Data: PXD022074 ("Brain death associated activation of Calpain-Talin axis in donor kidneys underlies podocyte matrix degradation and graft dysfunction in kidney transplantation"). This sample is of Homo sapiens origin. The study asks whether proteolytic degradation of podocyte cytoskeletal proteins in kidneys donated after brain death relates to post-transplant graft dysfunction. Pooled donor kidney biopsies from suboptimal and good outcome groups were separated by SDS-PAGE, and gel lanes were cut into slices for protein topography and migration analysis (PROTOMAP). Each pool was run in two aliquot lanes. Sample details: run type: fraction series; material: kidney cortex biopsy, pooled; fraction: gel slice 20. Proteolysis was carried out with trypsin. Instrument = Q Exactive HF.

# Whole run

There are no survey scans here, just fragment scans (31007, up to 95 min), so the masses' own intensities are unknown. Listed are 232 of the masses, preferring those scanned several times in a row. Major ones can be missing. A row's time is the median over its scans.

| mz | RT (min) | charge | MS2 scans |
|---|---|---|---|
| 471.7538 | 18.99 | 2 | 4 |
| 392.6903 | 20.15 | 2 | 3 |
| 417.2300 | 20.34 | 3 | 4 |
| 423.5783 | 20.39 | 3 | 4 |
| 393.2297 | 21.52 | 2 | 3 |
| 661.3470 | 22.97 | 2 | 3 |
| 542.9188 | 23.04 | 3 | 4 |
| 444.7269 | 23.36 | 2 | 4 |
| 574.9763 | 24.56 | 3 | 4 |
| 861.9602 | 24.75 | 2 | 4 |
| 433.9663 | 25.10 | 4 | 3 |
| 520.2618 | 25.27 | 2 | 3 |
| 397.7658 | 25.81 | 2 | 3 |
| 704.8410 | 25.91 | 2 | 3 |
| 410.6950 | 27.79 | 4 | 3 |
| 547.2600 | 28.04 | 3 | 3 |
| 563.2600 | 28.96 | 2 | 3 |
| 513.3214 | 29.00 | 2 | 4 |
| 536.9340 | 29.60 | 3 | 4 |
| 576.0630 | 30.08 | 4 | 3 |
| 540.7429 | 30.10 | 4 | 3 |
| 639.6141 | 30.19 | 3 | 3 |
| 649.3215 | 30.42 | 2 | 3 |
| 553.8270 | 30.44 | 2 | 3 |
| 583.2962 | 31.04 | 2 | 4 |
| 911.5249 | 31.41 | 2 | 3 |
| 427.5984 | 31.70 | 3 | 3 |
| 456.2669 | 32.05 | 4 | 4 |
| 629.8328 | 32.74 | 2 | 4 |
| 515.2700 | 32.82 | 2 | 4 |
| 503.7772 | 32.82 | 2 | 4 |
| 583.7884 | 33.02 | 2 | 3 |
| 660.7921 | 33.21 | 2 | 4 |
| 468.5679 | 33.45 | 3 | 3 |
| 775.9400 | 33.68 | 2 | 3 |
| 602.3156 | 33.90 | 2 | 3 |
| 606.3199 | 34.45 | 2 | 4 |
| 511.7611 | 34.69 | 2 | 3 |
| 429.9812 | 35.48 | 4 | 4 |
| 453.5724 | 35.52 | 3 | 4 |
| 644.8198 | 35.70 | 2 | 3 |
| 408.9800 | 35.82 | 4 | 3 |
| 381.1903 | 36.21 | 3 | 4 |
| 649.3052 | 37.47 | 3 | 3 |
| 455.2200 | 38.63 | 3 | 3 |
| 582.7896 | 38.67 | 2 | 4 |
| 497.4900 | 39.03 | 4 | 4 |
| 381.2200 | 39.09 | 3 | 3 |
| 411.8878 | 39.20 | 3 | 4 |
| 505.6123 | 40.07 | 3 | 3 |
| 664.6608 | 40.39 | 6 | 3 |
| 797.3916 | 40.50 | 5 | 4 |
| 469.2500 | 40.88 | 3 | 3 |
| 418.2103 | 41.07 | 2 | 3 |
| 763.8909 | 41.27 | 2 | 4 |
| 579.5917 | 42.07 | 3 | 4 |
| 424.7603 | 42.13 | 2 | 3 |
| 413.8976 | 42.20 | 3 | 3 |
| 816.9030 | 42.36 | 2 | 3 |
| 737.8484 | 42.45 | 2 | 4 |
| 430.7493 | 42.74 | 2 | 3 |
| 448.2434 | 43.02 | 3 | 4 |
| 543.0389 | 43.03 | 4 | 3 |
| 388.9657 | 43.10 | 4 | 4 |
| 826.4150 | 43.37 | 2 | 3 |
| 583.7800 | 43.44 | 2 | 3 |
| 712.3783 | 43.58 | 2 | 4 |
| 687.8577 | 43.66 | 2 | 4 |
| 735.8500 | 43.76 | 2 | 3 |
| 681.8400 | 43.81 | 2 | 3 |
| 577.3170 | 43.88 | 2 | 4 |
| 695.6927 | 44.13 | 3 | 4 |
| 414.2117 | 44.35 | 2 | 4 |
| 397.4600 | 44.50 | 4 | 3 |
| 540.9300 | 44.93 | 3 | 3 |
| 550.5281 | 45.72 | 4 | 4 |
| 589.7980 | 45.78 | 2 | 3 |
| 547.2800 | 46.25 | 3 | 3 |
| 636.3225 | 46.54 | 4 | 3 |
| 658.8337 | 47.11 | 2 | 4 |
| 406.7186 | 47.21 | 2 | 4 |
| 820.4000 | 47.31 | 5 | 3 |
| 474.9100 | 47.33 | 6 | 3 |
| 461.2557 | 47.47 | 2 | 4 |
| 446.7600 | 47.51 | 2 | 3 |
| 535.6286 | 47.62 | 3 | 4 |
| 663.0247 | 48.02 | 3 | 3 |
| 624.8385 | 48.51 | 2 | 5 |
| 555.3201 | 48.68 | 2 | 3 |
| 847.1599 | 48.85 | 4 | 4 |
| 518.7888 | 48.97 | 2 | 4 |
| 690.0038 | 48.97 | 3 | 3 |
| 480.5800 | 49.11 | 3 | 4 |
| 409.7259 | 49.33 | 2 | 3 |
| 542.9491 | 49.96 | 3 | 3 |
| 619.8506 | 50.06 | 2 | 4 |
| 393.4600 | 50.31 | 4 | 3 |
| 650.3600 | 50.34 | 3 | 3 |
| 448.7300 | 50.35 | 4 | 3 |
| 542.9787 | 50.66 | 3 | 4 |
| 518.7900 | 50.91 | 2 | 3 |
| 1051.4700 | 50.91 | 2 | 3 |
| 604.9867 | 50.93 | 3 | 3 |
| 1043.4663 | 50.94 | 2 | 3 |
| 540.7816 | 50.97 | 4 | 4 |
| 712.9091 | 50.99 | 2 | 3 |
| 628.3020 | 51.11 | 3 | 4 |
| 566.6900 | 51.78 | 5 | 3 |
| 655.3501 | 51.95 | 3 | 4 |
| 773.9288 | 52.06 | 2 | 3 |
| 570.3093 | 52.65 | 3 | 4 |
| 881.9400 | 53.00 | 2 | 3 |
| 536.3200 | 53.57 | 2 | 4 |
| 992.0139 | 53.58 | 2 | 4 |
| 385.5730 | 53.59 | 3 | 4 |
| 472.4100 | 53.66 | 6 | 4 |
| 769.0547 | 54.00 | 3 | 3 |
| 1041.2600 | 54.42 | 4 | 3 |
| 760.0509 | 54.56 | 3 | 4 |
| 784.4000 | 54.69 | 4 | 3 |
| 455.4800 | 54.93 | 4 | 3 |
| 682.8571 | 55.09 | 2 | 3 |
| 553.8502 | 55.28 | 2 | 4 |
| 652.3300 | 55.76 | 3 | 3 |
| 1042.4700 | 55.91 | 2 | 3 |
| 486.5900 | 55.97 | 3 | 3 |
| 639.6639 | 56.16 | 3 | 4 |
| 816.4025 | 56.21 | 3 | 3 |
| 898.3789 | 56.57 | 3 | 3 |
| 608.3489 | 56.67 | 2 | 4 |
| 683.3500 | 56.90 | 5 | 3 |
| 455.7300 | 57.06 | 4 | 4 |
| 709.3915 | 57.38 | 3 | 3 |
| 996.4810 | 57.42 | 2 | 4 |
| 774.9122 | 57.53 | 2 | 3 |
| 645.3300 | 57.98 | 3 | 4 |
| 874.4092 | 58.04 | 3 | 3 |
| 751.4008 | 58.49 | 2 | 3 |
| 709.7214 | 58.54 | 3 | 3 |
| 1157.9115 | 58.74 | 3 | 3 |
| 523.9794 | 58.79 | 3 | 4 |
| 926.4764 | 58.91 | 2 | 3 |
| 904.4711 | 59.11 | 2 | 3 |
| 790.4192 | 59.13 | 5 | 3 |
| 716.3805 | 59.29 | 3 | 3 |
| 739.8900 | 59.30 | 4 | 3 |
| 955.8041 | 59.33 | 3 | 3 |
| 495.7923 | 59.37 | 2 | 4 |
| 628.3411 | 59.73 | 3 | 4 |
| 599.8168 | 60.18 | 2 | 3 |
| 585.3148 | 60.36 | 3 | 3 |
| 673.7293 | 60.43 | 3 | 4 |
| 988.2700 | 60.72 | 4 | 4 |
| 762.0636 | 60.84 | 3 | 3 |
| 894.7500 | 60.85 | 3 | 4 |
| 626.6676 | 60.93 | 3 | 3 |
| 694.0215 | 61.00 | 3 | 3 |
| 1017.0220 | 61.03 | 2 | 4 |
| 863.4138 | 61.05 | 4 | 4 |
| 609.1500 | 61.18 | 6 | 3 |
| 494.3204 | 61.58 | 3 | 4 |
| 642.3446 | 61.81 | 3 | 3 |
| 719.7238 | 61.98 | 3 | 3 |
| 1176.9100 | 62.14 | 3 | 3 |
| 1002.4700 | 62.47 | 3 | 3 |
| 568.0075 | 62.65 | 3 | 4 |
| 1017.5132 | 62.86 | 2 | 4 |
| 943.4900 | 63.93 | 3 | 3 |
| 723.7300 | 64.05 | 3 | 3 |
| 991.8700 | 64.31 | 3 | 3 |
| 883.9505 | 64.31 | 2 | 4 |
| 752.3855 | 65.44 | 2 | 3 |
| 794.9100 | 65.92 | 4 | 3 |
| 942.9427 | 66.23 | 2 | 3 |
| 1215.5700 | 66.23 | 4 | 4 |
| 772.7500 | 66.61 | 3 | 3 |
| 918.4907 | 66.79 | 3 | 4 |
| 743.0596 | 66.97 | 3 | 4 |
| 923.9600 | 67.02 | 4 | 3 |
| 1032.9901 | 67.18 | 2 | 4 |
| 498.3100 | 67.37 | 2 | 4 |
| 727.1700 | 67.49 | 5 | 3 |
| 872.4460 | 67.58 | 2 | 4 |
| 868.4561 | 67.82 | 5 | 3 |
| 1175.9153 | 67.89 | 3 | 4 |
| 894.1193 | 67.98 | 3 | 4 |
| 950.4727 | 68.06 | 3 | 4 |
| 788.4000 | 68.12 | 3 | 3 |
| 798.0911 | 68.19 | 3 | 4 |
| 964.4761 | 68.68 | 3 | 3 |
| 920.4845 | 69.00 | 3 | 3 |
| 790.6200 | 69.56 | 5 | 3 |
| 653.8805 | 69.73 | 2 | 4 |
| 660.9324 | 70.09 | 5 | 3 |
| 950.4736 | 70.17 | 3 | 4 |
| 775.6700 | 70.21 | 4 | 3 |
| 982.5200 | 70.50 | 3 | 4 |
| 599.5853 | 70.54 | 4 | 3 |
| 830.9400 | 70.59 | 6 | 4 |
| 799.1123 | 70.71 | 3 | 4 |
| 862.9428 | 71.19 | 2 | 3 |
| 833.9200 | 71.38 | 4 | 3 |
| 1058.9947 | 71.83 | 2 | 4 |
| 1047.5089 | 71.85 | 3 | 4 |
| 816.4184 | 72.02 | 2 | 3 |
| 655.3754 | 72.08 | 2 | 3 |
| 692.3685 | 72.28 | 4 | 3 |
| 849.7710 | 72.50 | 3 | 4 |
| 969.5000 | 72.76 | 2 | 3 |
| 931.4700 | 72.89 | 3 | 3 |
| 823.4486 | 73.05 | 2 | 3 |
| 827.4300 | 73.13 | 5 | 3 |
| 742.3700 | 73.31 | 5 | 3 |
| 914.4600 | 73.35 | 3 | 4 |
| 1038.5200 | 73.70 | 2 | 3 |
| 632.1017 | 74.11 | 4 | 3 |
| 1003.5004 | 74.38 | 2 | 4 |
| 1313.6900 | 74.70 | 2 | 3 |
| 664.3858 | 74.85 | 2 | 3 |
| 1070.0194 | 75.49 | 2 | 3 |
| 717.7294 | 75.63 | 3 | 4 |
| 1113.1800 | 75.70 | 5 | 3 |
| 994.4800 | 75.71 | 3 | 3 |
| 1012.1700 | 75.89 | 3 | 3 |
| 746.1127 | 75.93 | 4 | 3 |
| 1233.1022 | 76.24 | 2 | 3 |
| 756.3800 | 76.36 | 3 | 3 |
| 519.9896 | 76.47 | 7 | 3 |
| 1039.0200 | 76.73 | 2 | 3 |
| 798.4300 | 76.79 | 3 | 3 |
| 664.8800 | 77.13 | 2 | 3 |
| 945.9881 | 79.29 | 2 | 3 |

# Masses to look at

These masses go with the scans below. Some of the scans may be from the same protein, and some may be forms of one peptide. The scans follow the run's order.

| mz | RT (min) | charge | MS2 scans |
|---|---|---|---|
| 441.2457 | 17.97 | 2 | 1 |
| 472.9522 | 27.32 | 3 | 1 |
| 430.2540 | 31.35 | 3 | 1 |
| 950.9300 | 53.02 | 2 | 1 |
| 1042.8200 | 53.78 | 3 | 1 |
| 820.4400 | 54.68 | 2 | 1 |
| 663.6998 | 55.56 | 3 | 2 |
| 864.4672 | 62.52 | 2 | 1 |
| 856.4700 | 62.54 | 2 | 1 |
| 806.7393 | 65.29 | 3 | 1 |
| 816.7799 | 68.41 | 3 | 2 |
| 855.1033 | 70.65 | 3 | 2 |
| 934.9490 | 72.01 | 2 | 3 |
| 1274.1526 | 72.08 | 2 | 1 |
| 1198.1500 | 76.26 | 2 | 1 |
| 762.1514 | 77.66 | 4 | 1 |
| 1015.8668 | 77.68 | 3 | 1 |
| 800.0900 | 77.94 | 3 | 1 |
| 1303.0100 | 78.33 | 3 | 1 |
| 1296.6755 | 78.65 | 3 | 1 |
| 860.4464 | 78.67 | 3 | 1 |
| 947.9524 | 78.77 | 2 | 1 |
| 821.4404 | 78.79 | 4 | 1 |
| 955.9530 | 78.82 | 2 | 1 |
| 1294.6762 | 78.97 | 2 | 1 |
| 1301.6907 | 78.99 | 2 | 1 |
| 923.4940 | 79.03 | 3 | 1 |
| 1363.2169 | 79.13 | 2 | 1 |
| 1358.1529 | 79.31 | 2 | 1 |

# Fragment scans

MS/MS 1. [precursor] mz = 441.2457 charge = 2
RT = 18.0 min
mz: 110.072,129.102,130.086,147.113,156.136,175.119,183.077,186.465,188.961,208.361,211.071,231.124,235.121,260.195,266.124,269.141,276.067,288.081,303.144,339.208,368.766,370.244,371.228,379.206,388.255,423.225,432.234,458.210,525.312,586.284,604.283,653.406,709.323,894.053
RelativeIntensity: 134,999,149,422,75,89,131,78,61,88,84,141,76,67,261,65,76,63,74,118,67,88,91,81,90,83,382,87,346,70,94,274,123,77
Possible identities: no confident match

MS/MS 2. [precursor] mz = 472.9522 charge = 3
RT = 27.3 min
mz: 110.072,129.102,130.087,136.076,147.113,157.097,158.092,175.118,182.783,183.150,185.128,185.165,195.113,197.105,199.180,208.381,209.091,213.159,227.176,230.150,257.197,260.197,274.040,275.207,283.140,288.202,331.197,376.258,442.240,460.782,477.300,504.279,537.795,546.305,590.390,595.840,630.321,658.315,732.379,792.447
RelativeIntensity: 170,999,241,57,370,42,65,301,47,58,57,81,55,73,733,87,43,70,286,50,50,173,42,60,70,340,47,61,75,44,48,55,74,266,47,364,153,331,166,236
Possible identities:
#1 LLVGNKSDLTTKK [almost certain, 99%]
Protein: Ras-related protein Rab-1B (RAB1B, Q9H0U4) (or a close relative)
Fragment ions: y1 147.11, y2 275.21, y3 376.26, y4 477.30, y5 590.39, y7 792.45, y8 2+ 460.78, y10 2+ 546.31, y11 2+ 595.84, b2 227.18, y1-H2O 129.10, y1-NH3 130.09, y2-H2O 257.20, y4-H2O 2+ 230.15, y10-NH3 2+ 537.80, a2 199.18, internal VG 157.10, internal LV-CO 185.17, internal LV 213.16, internal TTK 331.20

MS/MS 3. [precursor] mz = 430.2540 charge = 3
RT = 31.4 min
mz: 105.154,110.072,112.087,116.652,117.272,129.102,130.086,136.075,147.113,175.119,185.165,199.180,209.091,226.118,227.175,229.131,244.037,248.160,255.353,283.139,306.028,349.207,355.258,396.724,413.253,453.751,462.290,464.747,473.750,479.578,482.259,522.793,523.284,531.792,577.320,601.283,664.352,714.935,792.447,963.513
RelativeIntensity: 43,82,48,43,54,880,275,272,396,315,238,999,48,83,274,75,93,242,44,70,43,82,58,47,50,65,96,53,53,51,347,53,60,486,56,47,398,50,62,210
Against scan 2, the neutral mass is about 128.09 Da lighter. Recurring here: scan 2's b2 and y1. Shifted by that mass, divided by the ion's charge: that scan's y3 to 248.16 (y2 here), y4 to 349.21 (y3 here), y5 to 462.29 (y4 here), y7 to 664.35 (y6 here), y8 2+ to 396.72 (y7 2+ here).
Possible identities:
#1 LLVGNKSDLTTK [almost certain, 99%]
Protein: Ras-related protein Rab-1B (RAB1B, Q9H0U4) (or a close relative)
Fragment ions: y1 147.11, y2 248.16, y3 349.21, y4 462.29, y5 577.32, y6 664.35, y7 792.45, y7 2+ 396.72, y8 2+ 453.75, y9 963.51, y9 2+ 482.26, y10 2+ 531.79, b2 227.18, y1-H2O 129.10, y1-NH3 130.09, y9-NH3 2+ 473.75, y10-H2O 2+ 522.79, y10-NH3 2+ 523.28, a2 199.18

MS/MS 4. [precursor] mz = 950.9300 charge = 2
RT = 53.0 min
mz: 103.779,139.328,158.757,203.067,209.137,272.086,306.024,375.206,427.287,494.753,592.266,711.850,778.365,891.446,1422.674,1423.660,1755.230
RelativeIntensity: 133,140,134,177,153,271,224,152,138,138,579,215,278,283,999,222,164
Possible identities:
#1 DSSTSPGDYVLSVSENSR isolated at M+1 [highly likely, 90%]
Protein: Adapter molecule crk (CRK, P46108)
Fragment ions: y5 592.27, y7 778.37, y8 891.45, y13 1422.67, y13 2+ 711.85, b2 203.07, b3-H2O 272.09

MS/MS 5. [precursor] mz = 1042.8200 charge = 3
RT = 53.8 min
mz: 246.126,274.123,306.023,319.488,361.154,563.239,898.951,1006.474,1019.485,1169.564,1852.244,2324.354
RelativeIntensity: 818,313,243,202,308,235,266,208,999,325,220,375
Possible identities:
#1 C[+57.0215]LSPGSWASAAPSGPQLTSEQLTHVDSEGR isolated at M+1 [about even, 60%]
Protein: Molybdenum cofactor biosynthesis protein 1 (MOCS1, Q9NZB8), if the peptide is right
Fragment ions: y5 563.24, y16 2+ 898.95, y19 2+ 1019.49, y23 2+ 1169.56, b2 274.12, b3 361.15, a2 246.13

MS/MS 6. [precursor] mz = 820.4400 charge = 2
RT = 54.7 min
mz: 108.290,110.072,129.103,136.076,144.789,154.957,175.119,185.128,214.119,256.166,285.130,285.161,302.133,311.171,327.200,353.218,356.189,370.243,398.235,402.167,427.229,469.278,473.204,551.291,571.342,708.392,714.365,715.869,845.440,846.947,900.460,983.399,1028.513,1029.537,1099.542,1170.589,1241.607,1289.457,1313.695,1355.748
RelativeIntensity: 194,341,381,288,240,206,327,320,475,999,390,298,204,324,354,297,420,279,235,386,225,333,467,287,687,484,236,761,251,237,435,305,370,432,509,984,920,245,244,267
Possible identities: no peptide assigned

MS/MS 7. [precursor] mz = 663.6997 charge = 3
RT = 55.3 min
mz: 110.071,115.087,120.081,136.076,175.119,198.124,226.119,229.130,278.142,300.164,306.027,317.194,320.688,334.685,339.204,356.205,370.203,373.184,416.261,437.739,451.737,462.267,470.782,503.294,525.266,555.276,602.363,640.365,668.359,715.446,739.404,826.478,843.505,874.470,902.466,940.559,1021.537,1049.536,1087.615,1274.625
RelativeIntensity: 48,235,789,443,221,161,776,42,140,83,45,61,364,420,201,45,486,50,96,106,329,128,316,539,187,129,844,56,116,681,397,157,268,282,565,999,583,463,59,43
Possible identities:
#1 FRHNIAYFPQIVSVAAR [almost certain, 99%]
Protein: Isochorismatase domain-containing protein 2 (ISOC2, Q96AB3)
Fragment ions: y1 175.12, y3 317.19, y4 416.26, y5 503.29, y6 602.36, y7 715.45, y8 843.51, y9 940.56, y9 2+ 470.78, y10 1087.62, b4 555.28, b4 2+ 278.14, b5 668.36, b5 2+ 334.69, b6 739.40, b6 2+ 370.20, b7 902.47, b7 2+ 451.74, b8 1049.54, b8 2+ 525.27, b10 1274.63, y2-NH3 229.13, y3-NH3 300.16, y8-NH3 826.48, y9-NH3 2+ 462.27, a5 640.37, a7 874.47, a8 1021.54, internal PQ-CO 198.12, internal PQ 226.12, internal PQI 339.20, imm H 110.07, imm F 120.08, imm Y 136.08

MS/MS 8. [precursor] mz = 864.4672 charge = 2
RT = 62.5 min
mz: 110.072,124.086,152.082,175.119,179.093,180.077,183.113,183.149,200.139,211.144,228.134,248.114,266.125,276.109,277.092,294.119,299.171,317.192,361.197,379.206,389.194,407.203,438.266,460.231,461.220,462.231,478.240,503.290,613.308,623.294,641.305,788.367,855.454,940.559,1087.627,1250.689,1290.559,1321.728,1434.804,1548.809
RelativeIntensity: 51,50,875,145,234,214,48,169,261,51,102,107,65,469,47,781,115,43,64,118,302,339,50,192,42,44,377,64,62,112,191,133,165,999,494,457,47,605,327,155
Relative to scan 7, the neutral mass is about 261.16 Da lighter. Shared peaks include that scan's y1, y3, y5, y9 and y10. Moved by the same mass: scan 7's b4 to 294.12 (b2 here), b5 to 407.20 (b3 here), b6 to 478.24 (b4 here), b7 to 641.31 (b5 here), b8 to 788.37 (b6 here).
Possible identities:
#1 [+42.0106]-HNIAYFPQIVSVAAR [highly likely, 90%]
Protein: Isochorismatase domain-containing protein 2 (ISOC2, Q96AB3)
Fragment ions: y1 175.12, y3 317.19, y5 503.29, y9 940.56, y10 1087.63, y11 1250.69, y12 1321.73, y13 1434.80, b1 180.08, b2 294.12, b3 407.20, b4 478.24, b5 641.31, b6 788.37, b2-H2O 276.11, b2-NH3 277.09, b3-H2O 389.19, b4-H2O 460.23, b4-NH3 461.22, b5-H2O 623.29, a1 152.08, a2 266.13, a3 379.21, a5 613.31, precursor-H2O 2+ 855.45, internal NI-CO 200.14, internal NI 228.13, internal NIA 299.17, internal NIAY 462.23, imm H 110.07

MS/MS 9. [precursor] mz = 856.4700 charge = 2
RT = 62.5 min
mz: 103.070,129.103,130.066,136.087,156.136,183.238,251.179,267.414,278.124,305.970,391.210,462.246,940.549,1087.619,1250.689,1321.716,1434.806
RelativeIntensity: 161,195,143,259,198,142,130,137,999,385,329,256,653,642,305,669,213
Possible identities:
#1 [+26.0157]-HNIAYFPQIVSVAAR [less likely, 35%]
Protein: Isochorismatase domain-containing protein 2 (ISOC2, Q96AB3), if the peptide is right
Fragment ions: y9 940.55, y10 1087.62, y11 1250.69, y12 1321.72, y13 1434.81, b2 278.12, b3 391.21, b4 462.25, a1 136.09

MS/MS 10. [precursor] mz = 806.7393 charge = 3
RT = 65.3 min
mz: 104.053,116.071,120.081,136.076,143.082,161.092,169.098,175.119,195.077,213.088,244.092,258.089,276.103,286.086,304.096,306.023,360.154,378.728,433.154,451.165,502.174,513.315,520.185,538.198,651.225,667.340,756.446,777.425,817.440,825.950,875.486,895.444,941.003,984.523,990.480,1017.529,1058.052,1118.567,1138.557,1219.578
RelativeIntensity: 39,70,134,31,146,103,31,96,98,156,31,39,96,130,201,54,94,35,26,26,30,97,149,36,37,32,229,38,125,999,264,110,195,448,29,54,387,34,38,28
Possible identities:
#1 [+42.0106]-TC[+57.0215]FSMVPALQQELDSRPQLR [about even, 40%]
Protein: Isochorismatase domain-containing protein 2 (ISOC2, Q96AB3), if the peptide is right
Fragment ions: y1 175.12, y4 513.32, y6 756.45, y6 2+ 378.73, y13 2+ 777.43, y14 2+ 825.95, y15 2+ 875.49, y16 2+ 941.00, y17 2+ 984.52, y18 2+ 1058.05, b2 304.10, b3 451.17, b4 538.20, y14-NH3 2+ 817.44, b2-H2O 286.09, b3-H2O 433.15, b4-H2O 520.19, b5-H2O 651.23, a1 116.07, a2 276.10, internal PA 169.10, internal PALQQE 667.34, imm M 104.05, imm F 120.08

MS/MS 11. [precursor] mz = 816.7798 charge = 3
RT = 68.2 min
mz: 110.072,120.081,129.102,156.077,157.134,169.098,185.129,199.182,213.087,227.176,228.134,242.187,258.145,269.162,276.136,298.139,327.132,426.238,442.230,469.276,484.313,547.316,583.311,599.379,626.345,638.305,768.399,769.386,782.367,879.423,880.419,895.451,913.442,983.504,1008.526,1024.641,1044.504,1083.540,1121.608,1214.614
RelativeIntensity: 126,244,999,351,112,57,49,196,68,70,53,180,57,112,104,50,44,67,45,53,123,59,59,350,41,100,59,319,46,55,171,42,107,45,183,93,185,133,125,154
Possible identities:
#1 LIKEPAPDSGLLGLFQGQ[+0.9840]NSLLH [about even, 50%]
#2 LIKEPAPDSGLLGLFQGQN[+0.9840]SLLH [about even, 45%]
The peaks do not settle the modification site.
Protein: Isochorismatase domain-containing protein 2 (ISOC2, Q96AB3)
Fragment ions, taking the likeliest candidate: y1 156.08, y2 269.16, y4 469.28, y5 583.31, y7 769.39, y9 1044.50, y11 1214.61, b2 227.18, b4 484.31, b10 1008.53, b11 1121.61, y8-H2O 879.42, y8-NH3 880.42, a2 199.18, internal PA 169.10, internal PD 213.09, internal IK 242.19, internal KE 258.15, internal FQ 276.14, internal EPA 298.14, imm H 110.07, imm F 120.08

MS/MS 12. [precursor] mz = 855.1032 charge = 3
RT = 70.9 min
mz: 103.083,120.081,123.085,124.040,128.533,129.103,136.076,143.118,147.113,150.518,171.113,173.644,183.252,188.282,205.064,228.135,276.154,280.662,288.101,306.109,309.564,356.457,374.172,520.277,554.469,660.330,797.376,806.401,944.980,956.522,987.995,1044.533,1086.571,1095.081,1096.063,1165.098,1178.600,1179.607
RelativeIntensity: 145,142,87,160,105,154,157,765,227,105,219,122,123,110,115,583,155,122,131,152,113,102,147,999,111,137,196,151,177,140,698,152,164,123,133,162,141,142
Possible identities:
#1 GLGM[+15.9949]TLSYLFREPATINYPFEK [almost certain, 99%]
Protein: NADH dehydrogenase [ubiquinone] iron-sulfur protein 8, mitochondrial (NDUFS8, O00217)
Fragment ions: y1 147.11, y2 276.15, y4 520.28, y6 797.38, y10 1179.61, y13 2+ 806.40, y16 2+ 988.00, y17 2+ 1044.53, y18 2+ 1095.08, b2 171.11, b3 228.14, y1-H2O 129.10, y18-NH3 2+ 1086.57, a2 143.12, internal GM[+15.9949] 205.06, internal GM[+15.9949]T-H2O 288.10, internal GM[+15.9949]T 306.11, internal PFE 374.17, imm F 120.08, imm Y 136.08

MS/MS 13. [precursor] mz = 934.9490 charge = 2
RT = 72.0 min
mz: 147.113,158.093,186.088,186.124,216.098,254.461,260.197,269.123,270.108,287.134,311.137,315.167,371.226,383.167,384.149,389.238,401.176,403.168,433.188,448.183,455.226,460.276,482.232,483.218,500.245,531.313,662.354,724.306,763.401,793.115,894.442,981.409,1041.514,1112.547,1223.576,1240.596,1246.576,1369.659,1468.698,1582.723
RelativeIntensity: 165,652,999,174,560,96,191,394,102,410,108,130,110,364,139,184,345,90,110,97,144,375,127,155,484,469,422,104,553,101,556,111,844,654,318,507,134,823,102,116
Possible identities:
#1 NATNVEQAFMTMAAEIK [almost certain, 99%]
Protein: Ras-related protein Rab-1B (RAB1B, Q9H0U4) (or a close relative)
Fragment ions: y1 147.11, y2 260.20, y3 389.24, y4 460.28, y5 531.31, y6 662.35, y7 763.40, y8 894.44, y9 1041.51, y10 1112.55, y11 1240.60, y12 1369.66, b2 186.09, b3 287.13, b4 401.18, b5 500.25, y3-H2O 371.23, y11-NH3 1223.58, b3-H2O 269.12, b3-NH3 270.11, b4-H2O 383.17, b4-NH3 384.15, b5-H2O 482.23, b5-NH3 483.22, a2 158.09, internal TN 216.10, internal TNV 315.17

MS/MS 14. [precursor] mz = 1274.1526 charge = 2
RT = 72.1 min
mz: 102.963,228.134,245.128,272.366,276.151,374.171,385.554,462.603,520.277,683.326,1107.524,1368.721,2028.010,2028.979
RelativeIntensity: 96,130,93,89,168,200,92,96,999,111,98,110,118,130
Compared with scan 12, this peptide measures about 16.00 Da lighter. The peaks in common include scan 12's b3, y2 and y4.
Possible identities:
#1 GLGMTLSYLFREPATINYPFEK [about even, 60%]
Protein: NADH dehydrogenase [ubiquinone] iron-sulfur protein 8, mitochondrial (NDUFS8, O00217), if the peptide is right
Fragment ions: y2 276.15, y4 520.28, b3 228.13, b12 1368.72, b18 2028.01, internal PF 245.13, internal PFE 374.17

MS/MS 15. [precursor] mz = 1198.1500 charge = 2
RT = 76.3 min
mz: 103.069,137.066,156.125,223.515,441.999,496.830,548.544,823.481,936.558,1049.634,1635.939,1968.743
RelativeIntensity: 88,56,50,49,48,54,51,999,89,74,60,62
Possible identities:
#1 GGC[+57.0215]LMLQDTGISLLIPPGAVAVGR [about even, 60%]
Protein: UNC5C-like protein (UNC5CL, Q8IV45), if the peptide is right
Fragment ions: y9 823.48, y10 936.56, y11 1049.63, y17 1635.94

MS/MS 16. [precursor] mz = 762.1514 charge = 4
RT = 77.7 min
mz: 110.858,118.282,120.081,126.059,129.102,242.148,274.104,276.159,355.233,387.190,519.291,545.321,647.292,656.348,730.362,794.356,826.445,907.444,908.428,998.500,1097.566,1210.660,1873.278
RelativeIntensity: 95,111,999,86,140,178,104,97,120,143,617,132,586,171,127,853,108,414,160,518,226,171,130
Possible identities:
#1 M[+15.9949]RQSGAFLSTSEGLILQLVGDAVHPQFK [highly likely, 90%]
Protein: Isochorismatase domain-containing protein 2 (ISOC2, Q96AB3)
Fragment ions: y4 519.29, y5 656.35, y7 826.45, y7 3+ 276.16, y9 998.50, y10 1097.57, y11 1210.66, b6 647.29, b7 794.36, b8 907.44, y1-H2O 129.10, b7-CH4SO 730.36, internal LQ 242.15, internal SEG 274.10, internal ILQ 355.23, imm F 120.08

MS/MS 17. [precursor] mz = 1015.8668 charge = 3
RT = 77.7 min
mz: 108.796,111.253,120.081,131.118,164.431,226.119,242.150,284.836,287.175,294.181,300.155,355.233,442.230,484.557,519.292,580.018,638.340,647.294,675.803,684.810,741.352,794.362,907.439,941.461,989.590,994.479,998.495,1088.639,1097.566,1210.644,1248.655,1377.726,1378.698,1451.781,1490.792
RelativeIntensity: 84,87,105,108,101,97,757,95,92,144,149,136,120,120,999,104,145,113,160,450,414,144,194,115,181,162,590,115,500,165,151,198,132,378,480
Same neutral mass as scan 16, in a different charge state and at about the same time. Shared peaks include that scan's b6, b7, b8, y4, y9, y10 and y11.
Possible identities:
#1 M[+15.9949]RQSGAFLSTSEGLILQLVGDAVHPQFK [highly likely, 90%]
Protein: Isochorismatase domain-containing protein 2 (ISOC2, Q96AB3)
Fragment ions: y2 294.18, y4 519.29, y8 941.46, y9 998.50, y10 1097.57, y11 1210.64, y13 1451.78, b6 647.29, b7 794.36, b8 907.44, b9 994.48, b13 2+ 684.81, b14 2+ 741.35, b13-H2O 2+ 675.80, internal PQ 226.12, internal LQ 242.15, internal EGL 300.16, internal ILQ 355.23, imm F 120.08

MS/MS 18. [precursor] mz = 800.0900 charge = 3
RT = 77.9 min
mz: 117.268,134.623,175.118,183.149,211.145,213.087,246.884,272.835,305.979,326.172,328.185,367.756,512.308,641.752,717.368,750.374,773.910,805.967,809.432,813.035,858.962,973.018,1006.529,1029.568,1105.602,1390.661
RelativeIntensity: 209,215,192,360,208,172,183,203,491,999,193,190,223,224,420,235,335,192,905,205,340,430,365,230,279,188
Possible identities:
#1 AGDPLDLVALAEQVQKADEFIR [highly likely, 90%]
Protein: Uncharacterized protein C1orf50 (C1orf50, Q9BV19)
Fragment ions: y1 175.12, y6 750.37, y8 1006.53, y9 1105.60, y12 2+ 717.37, y13 2+ 773.91, y14 2+ 809.43, y15 2+ 858.96, y17 2+ 973.02, y18 2+ 1029.57, internal PL-CO 183.15, internal PL 211.15, internal DP 213.09, internal DPL 326.17, internal DLV 328.19

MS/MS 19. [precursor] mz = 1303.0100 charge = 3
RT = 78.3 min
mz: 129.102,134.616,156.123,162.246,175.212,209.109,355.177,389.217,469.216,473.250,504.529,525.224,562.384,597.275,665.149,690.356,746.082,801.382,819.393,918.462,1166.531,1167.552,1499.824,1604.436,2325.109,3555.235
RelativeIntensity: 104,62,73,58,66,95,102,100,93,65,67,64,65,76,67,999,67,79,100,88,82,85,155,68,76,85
Possible identities:
#1 VGLAIKPGTSVEYLAPWANQIDMALVM[+15.9949]TVEPGFGGQK isolated at M+3 [about even, 40%]
#2 VGLAIKPGTSVEYLAPWANQIDM[+15.9949]ALVMTVEPGFGGQK isolated at M+3 [less likely, 10%]
#3 VGLAIKPGTSVEYLAPWAN[+0.9840]QIDMALVM[+15.9949]TVEPGFGGQK isolated at M+2 [less likely, 5%]
Protein: Ribulose-phosphate 3-epimerase (RPE, Q96AT9), if the peptide is right
Fragment ions, taking the likeliest candidate: y4 389.22, y7 690.36, y8 819.39, y9 918.46, y11 1166.53, b15 1499.82, y8-H2O 801.38, a2 129.10, internal APW 355.18, internal PWAN 469.22, internal PWANQ 597.28

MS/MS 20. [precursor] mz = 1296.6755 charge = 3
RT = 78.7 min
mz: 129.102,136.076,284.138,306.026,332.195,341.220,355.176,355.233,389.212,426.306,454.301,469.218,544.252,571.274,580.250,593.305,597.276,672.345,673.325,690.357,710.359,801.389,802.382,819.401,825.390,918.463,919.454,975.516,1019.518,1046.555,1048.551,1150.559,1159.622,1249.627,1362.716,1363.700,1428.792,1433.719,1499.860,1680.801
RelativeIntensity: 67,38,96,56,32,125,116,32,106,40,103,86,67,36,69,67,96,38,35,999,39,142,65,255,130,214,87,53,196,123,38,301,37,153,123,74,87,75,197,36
Possible identities:
#1 VGLAIKPGTSVEYLAPWANQIDMALVMTVEPGFGGQK [highly likely, 90%]
Protein: Ribulose-phosphate 3-epimerase (RPE, Q96AT9)
Fragment ions: y3 332.20, y4 389.21, y6 593.31, y7 690.36, y8 819.40, y9 918.46, y10 1019.52, y11 1150.56, y12 1249.63, y13 1362.72, y14 1433.72, b4 341.22, b5 454.30, b14 1428.79, b15 1499.86, b20 2+ 1048.55, y7-NH3 673.33, y8-H2O 801.39, y8-NH3 802.38, b19-H2O 2+ 975.52, a2 129.10, a5 426.31, internal PW 284.14, internal APW 355.18, internal GLAI 355.23, internal PWAN 469.22, internal PGFGGQ 544.25, internal PGTSVE 571.27, internal PWANQ 597.28, internal PWANQI 710.36, imm Y 136.08

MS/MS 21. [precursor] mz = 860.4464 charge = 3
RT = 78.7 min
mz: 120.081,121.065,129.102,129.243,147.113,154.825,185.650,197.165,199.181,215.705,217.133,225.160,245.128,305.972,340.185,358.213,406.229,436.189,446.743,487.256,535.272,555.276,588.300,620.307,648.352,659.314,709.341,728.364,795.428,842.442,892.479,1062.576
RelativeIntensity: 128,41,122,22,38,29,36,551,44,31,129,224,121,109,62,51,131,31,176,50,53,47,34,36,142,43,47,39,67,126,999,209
Possible identities:
#1 [+26.0157]-VVDNTTAKEFADSLGIPFLETSAK [less likely, 35%]
Protein: Ras-related protein Rab-1B (RAB1B, Q9H0U4) (or a close relative), if the peptide is right
Fragment ions: y1 147.11, y4 406.23, y5 535.27, y6 648.35, y7 795.43, y8 892.48, y8 2+ 446.74, y10 1062.58, b2 225.16, b3 340.19, b5 555.28, b12 2+ 659.31, y1-H2O 129.10, b7-H2O 709.34, a2 197.17, internal PF-CO 217.13, internal PF 245.13, internal IPF 358.21, internal PFLE 487.26, internal PFLET 588.30, imm F 120.08

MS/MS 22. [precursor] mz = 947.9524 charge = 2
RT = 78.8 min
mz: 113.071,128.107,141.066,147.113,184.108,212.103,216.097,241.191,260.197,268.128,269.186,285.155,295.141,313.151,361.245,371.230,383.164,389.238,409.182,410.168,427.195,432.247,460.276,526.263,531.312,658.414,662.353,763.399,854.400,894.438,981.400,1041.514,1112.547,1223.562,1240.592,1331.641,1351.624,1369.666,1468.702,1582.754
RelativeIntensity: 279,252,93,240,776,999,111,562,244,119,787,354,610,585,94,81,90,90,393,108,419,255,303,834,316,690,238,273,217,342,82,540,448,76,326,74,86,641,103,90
Against scan 13, this peptide measures about 26.01 Da heavier. The peaks in common include that scan's y5, y6, y7, y8, y9, y10, y11 and y12. Moved by the same mass: that scan's b5 to 526.26.
Possible identities:
#1 [+26.0157]-NATNVEQAFMTMAAEIK [highly likely, 90%]
Protein: Ras-related protein Rab-1B (RAB1B, Q9H0U4) (or a close relative)
Fragment ions: y1 147.11, y2 260.20, y3 389.24, y4 460.28, y5 531.31, y6 662.35, y7 763.40, y8 894.44, y9 1041.51, y10 1112.55, y11 1240.59, y12 1369.67, y13 1468.70, y14 1582.75, b1 141.07, b2 212.10, b3 313.15, b4 427.20, b5 526.26, b8 854.40, y3-H2O 371.23, y11-NH3 1223.56, y12-H2O 1351.62, b3-H2O 295.14, b4-H2O 409.18, b4-NH3 410.17, a1 113.07, a2 184.11, a3 285.16, internal TN 216.10

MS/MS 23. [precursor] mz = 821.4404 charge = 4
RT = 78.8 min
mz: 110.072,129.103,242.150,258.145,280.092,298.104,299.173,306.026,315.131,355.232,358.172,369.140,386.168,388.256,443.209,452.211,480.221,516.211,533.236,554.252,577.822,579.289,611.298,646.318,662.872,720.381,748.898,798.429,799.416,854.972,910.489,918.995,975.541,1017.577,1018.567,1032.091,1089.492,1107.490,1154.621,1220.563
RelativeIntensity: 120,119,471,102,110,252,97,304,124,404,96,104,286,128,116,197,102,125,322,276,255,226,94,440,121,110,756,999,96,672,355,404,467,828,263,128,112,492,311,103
Possible identities:
#1 [+42.0106]-QSGAFLSTSEGLILQLVGDAVHPQFKEIQK [highly likely, 90%]
Protein: Isochorismatase domain-containing protein 2 (ISOC2, Q96AB3)
Fragment ions: y3 388.26, y8 1017.58, y9 1154.62, y9 2+ 577.82, y11 2+ 662.87, y12 2+ 720.38, y13 2+ 748.90, y14 2+ 798.43, y15 2+ 854.97, y16 2+ 919.00, y17 2+ 975.54, y18 2+ 1032.09, b3 315.13, b4 386.17, b5 533.24, b6 646.32, b11 1107.49, b12 1220.56, y1-H2O 129.10, y2-NH3 258.15, y16-NH3 2+ 910.49, b3-NH3 298.10, b4-NH3 369.14, b5-NH3 516.21, b11-H2O 1089.49, a4 358.17, internal LQ 242.15, internal ILQ 355.23, imm H 110.07

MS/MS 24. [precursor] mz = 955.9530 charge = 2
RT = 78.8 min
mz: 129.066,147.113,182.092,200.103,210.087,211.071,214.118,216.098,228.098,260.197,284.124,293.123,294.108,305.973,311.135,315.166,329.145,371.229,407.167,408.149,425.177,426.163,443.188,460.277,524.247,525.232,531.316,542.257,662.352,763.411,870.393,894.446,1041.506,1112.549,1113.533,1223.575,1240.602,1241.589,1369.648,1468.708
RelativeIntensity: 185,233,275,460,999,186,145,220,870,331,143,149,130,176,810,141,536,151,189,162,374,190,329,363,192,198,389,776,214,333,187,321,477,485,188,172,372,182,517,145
Relative to scan 13, this peptide measures about 42.01 Da heavier. Recurring here: scan 13's y4, y5, y6, y8, y9, y10, y11 and y12. Moved by the same mass: scan 13's b2 to 228.10, b3 to 329.15, b4 to 443.19, b5 to 542.26.
Possible identities:
#1 [+42.0106]-NATNVEQAFMTMAAEIK [about even, 55%]
Protein: Ras-related protein Rab-1B (RAB1B, Q9H0U4) (or a close relative), if the peptide is right
Fragment ions: y1 147.11, y2 260.20, y4 460.28, y5 531.32, y6 662.35, y8 894.45, y9 1041.51, y10 1112.55, y11 1240.60, y12 1369.65, y13 1468.71, b2 228.10, b3 329.15, b4 443.19, b5 542.26, b8 870.39, y3-H2O 371.23, y11-NH3 1223.58, b2-H2O 210.09, b2-NH3 211.07, b3-H2O 311.14, b4-H2O 425.18, b4-NH3 426.16, b5-H2O 524.25, b5-NH3 525.23, a1 129.07, a2 200.10, internal NV 214.12, internal TN 216.10, internal TNV 315.17

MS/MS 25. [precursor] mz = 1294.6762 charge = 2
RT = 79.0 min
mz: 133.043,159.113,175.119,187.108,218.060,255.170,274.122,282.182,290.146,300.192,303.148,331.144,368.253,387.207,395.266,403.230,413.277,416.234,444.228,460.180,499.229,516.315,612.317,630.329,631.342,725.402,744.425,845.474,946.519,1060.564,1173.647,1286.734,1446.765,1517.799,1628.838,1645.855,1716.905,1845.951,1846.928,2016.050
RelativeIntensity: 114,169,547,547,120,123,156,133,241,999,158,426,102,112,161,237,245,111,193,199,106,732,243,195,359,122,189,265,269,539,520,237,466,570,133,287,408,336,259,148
Possible identities:
#1 SVLLC[+57.0215]GIEAQAC[+57.0215]ILNTTLDLLDR [almost certain, 99%]
Protein: Isochorismatase domain-containing protein 2 (ISOC2, Q96AB3)
Fragment ions: y1 175.12, y2 290.15, y3 403.23, y4 516.32, y5 631.34, y6 744.43, y7 845.47, y8 946.52, y9 1060.56, y10 1173.65, y11 1286.73, y12 1446.77, y13 1517.80, y14 1645.86, y15 1716.91, y16 1845.95, y18 2016.05, b2 187.11, b3 300.19, b4 413.28, b6 630.33, y14-NH3 1628.84, b3-H2O 282.18, b4-H2O 395.27, b6-H2O 612.32, b7-H2O 725.40, a2 159.11, internal C[+57.0215]G 218.06, internal LC[+57.0215] 274.12, internal LC[+57.0215]G 331.14, internal LLC[+57.0215] 387.21, internal LLC[+57.0215]G 444.23, imm C(cam) 133.04

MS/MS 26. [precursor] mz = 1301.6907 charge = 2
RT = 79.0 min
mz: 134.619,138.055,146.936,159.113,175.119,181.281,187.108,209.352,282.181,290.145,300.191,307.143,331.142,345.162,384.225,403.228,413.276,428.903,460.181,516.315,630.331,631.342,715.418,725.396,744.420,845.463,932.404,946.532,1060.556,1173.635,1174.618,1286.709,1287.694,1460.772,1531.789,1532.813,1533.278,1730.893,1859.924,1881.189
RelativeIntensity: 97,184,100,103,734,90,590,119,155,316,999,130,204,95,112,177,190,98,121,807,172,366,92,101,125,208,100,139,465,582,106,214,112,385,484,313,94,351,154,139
Relative to scan 25, this peptide measures about 14.03 Da heavier. Recurring here: scan 25's y4, y5, y6, y7, y8, y9, y10 and y11. Moved by the same mass: scan 25's y12 to 1460.77.
Possible identities:
#1 SVLLC[+57.0215]GIEAQAC[+71.0371]ILNTTLDLLDR [highly likely, 90%]
Protein: Isochorismatase domain-containing protein 2 (ISOC2, Q96AB3)
Fragment ions: y1 175.12, y2 290.15, y3 403.23, y4 516.32, y5 631.34, y6 744.42, y7 845.46, y8 946.53, y9 1060.56, y10 1173.64, y11 1286.71, y12 1460.77, y13 1531.79, y15 1730.89, y16 1859.92, b2 187.11, b3 300.19, b4 413.28, b6 630.33, b3-H2O 282.18, b7-H2O 725.40, a2 159.11, internal LC[+57.0215]G 331.14, internal C[+57.0215]GIE 460.18

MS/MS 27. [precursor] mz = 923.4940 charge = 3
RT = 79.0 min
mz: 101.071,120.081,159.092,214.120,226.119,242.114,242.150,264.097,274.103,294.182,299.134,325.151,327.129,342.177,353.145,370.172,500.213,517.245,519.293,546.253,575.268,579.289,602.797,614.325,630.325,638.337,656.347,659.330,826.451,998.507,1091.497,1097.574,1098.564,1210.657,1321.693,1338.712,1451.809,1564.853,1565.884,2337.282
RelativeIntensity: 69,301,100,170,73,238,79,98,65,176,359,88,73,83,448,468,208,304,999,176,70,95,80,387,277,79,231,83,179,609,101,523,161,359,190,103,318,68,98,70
Relative to scan 16, the neutral mass is about 277.12 Da lighter. Recurring here: that scan's y4, y5, y7, y9, y10 and y11. Moved by the same mass: that scan's b6 to 370.17 (b4 here), b7 to 517.25 (b5 here), b8 to 630.33 (b6 here).
Possible identities:
#1 [+26.0157]-QSGAFLSTSEGLILQLVGDAVHPQFK [highly likely, 90%]
Protein: Isochorismatase domain-containing protein 2 (ISOC2, Q96AB3)
Fragment ions: y2 294.18, y4 519.29, y5 656.35, y7 826.45, y9 998.51, y10 1097.57, y11 1210.66, y12 1338.71, y13 1451.81, b2 242.11, b3 299.13, b4 370.17, b5 517.25, b6 630.33, b11 1091.50, y12-NH3 1321.69, b4-NH3 353.15, b5-NH3 500.21, a2 214.12, a4 342.18, internal PQ 226.12, internal LQ 242.15, internal SEG 274.10, imm Q 101.07, imm F 120.08

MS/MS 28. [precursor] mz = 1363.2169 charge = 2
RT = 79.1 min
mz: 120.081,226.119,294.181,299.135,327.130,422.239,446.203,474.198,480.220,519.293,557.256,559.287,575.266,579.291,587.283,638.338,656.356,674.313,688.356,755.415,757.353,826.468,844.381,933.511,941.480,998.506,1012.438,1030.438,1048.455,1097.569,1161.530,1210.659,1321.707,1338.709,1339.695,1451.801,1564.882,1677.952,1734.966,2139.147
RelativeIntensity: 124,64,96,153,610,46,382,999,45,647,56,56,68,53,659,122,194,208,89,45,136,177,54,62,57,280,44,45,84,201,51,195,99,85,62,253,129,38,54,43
Against scan 27, the neutral mass is about 43.04 Da lighter. Shared peaks include scan 27's y2, y4, y5, y9, y10, y11, y12 and y13. Moved by the same mass: that scan's b4 to 327.13, b5 to 474.20, b6 to 587.28, b11 to 1048.46.
Possible identities:
#1 [-17.0265]-QSGAFLSTSEGLILQLVGDAVHPQFK [almost certain, 99%]
Protein: Isochorismatase domain-containing protein 2 (ISOC2, Q96AB3)
Fragment ions: y2 294.18, y3 422.24, y4 519.29, y5 656.36, y6 755.42, y8 941.48, y9 998.51, y10 1097.57, y11 1210.66, y12 1338.71, y13 1451.80, y14 1564.88, y15 1677.95, y20 2139.15, b4 327.13, b5 474.20, b6 587.28, b7 674.31, b11 1048.46, b12 1161.53, b8-H2O 757.35, b9-H2O 844.38, b11-H2O 1030.44, a4 299.14, a5 446.20, a6 559.29, internal PQ 226.12, imm F 120.08

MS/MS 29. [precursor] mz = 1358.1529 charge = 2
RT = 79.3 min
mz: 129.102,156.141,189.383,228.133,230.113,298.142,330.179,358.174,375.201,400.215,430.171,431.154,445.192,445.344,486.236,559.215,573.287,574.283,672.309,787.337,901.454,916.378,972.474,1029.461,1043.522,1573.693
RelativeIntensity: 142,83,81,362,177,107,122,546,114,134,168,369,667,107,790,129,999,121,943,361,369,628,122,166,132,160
Possible identities:
#1 [-17.0265]-QFVQWDELLC[+57.0215]QLEAATQVKPAEE [highly likely, 90%]
Protein: Dynactin subunit 3 (DCTN3, O75935)
Fragment ions: y4 445.19, y5 573.29, y8 901.45, y10 1043.52, b3 358.17, b4 486.24, b5 672.31, b6 787.34, b7 916.38, b8 1029.46, a3 330.18, internal VQ 228.13, internal TQ 230.11, internal FVQ 375.20, internal ATQV 400.22, internal QWD 430.17, internal WDE 431.15, internal QWDE 559.22

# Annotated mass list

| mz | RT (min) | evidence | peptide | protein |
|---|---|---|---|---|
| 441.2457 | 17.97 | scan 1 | unknown | - |
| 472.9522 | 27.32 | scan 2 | LLVGNKSDLTTKK | RAB1B (or a close relative) |
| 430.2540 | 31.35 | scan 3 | LLVGNKSDLTTK | RAB1B (or a close relative) |
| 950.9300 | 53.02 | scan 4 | DSSTSPGDYVLSVSENSR isolated at M+1 | CRK |
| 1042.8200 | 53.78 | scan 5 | C[+57.0215]LSPGSWASAAPSGPQLTSEQLTHVDSEGR isolated at M+1 (uncertain) | MOCS1, if the peptide is right |
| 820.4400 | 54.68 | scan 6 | unknown | - |
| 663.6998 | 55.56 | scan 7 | FRHNIAYFPQIVSVAAR | ISOC2 |
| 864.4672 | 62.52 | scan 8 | [+42.0106]-HNIAYFPQIVSVAAR | ISOC2 |
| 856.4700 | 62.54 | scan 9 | [+26.0157]-HNIAYFPQIVSVAAR (only a guess) | ISOC2, if the peptide is right |
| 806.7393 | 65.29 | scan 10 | [+42.0106]-TC[+57.0215]FSMVPALQQELDSRPQLR (only a guess) | ISOC2, if the peptide is right |
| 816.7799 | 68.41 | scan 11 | LIKEPAPDSGLLGLFQGQ[+0.9840]NSLLH (site uncertain) | ISOC2 |
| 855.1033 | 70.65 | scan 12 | GLGM[+15.9949]TLSYLFREPATINYPFEK | NDUFS8 |
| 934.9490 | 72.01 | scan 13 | NATNVEQAFMTMAAEIK | RAB1B (or a close relative) |
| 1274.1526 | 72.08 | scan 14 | GLGMTLSYLFREPATINYPFEK (uncertain) | NDUFS8, if the peptide is right |
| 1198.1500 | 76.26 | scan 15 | GGC[+57.0215]LMLQDTGISLLIPPGAVAVGR (uncertain) | UNC5CL, if the peptide is right |
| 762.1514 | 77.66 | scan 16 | M[+15.9949]RQSGAFLSTSEGLILQLVGDAVHPQFK | ISOC2 |
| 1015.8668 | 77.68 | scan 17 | M[+15.9949]RQSGAFLSTSEGLILQLVGDAVHPQFK | ISOC2 |
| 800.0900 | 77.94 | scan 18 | AGDPLDLVALAEQVQKADEFIR | C1orf50 |
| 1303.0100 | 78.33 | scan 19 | VGLAIKPGTSVEYLAPWANQIDMALVM[+15.9949]TVEPGFGGQK isolated at M+3 (only a guess) | RPE, if the peptide is right |
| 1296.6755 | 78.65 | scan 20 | VGLAIKPGTSVEYLAPWANQIDMALVMTVEPGFGGQK | RPE |
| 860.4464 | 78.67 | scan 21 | [+26.0157]-VVDNTTAKEFADSLGIPFLETSAK (only a guess) | RAB1B (or a close relative), if the peptide is right |
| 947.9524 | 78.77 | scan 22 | [+26.0157]-NATNVEQAFMTMAAEIK | RAB1B (or a close relative) |
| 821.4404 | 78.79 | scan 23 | [+42.0106]-QSGAFLSTSEGLILQLVGDAVHPQFKEIQK | ISOC2 |
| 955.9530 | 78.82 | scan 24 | [+42.0106]-NATNVEQAFMTMAAEIK (uncertain) | RAB1B (or a close relative), if the peptide is right |
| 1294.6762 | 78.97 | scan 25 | SVLLC[+57.0215]GIEAQAC[+57.0215]ILNTTLDLLDR | ISOC2 |
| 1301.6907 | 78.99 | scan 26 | SVLLC[+57.0215]GIEAQAC[+71.0371]ILNTTLDLLDR | ISOC2 |
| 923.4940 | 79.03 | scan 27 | [+26.0157]-QSGAFLSTSEGLILQLVGDAVHPQFK | ISOC2 |
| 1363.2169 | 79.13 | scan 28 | [-17.0265]-QSGAFLSTSEGLILQLVGDAVHPQFK | ISOC2 |
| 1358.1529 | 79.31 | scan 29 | [-17.0265]-QFVQWDELLC[+57.0215]QLEAATQVKPAEE | DCTN3 |

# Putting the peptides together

- Scans 2, 3, 13 and 22: 3 peptides of Ras-related protein Rab-1B (RAB1B, Q9H0U4). These scans cover residues 117-129 and 154-170 of its 201 residues. Each could also come from a close relative. Scans 21 and 24 may belong here too.
- Scans 7, 8, 11, 16, 17, 23, 25, 26, 27 and 28: 7 peptides of Isochorismatase domain-containing protein 2 (ISOC2, Q96AB3). These scans cover residues 27-43, 103-125 and 151-205 of its 205 residues. Scans 9 and 10 may belong here too.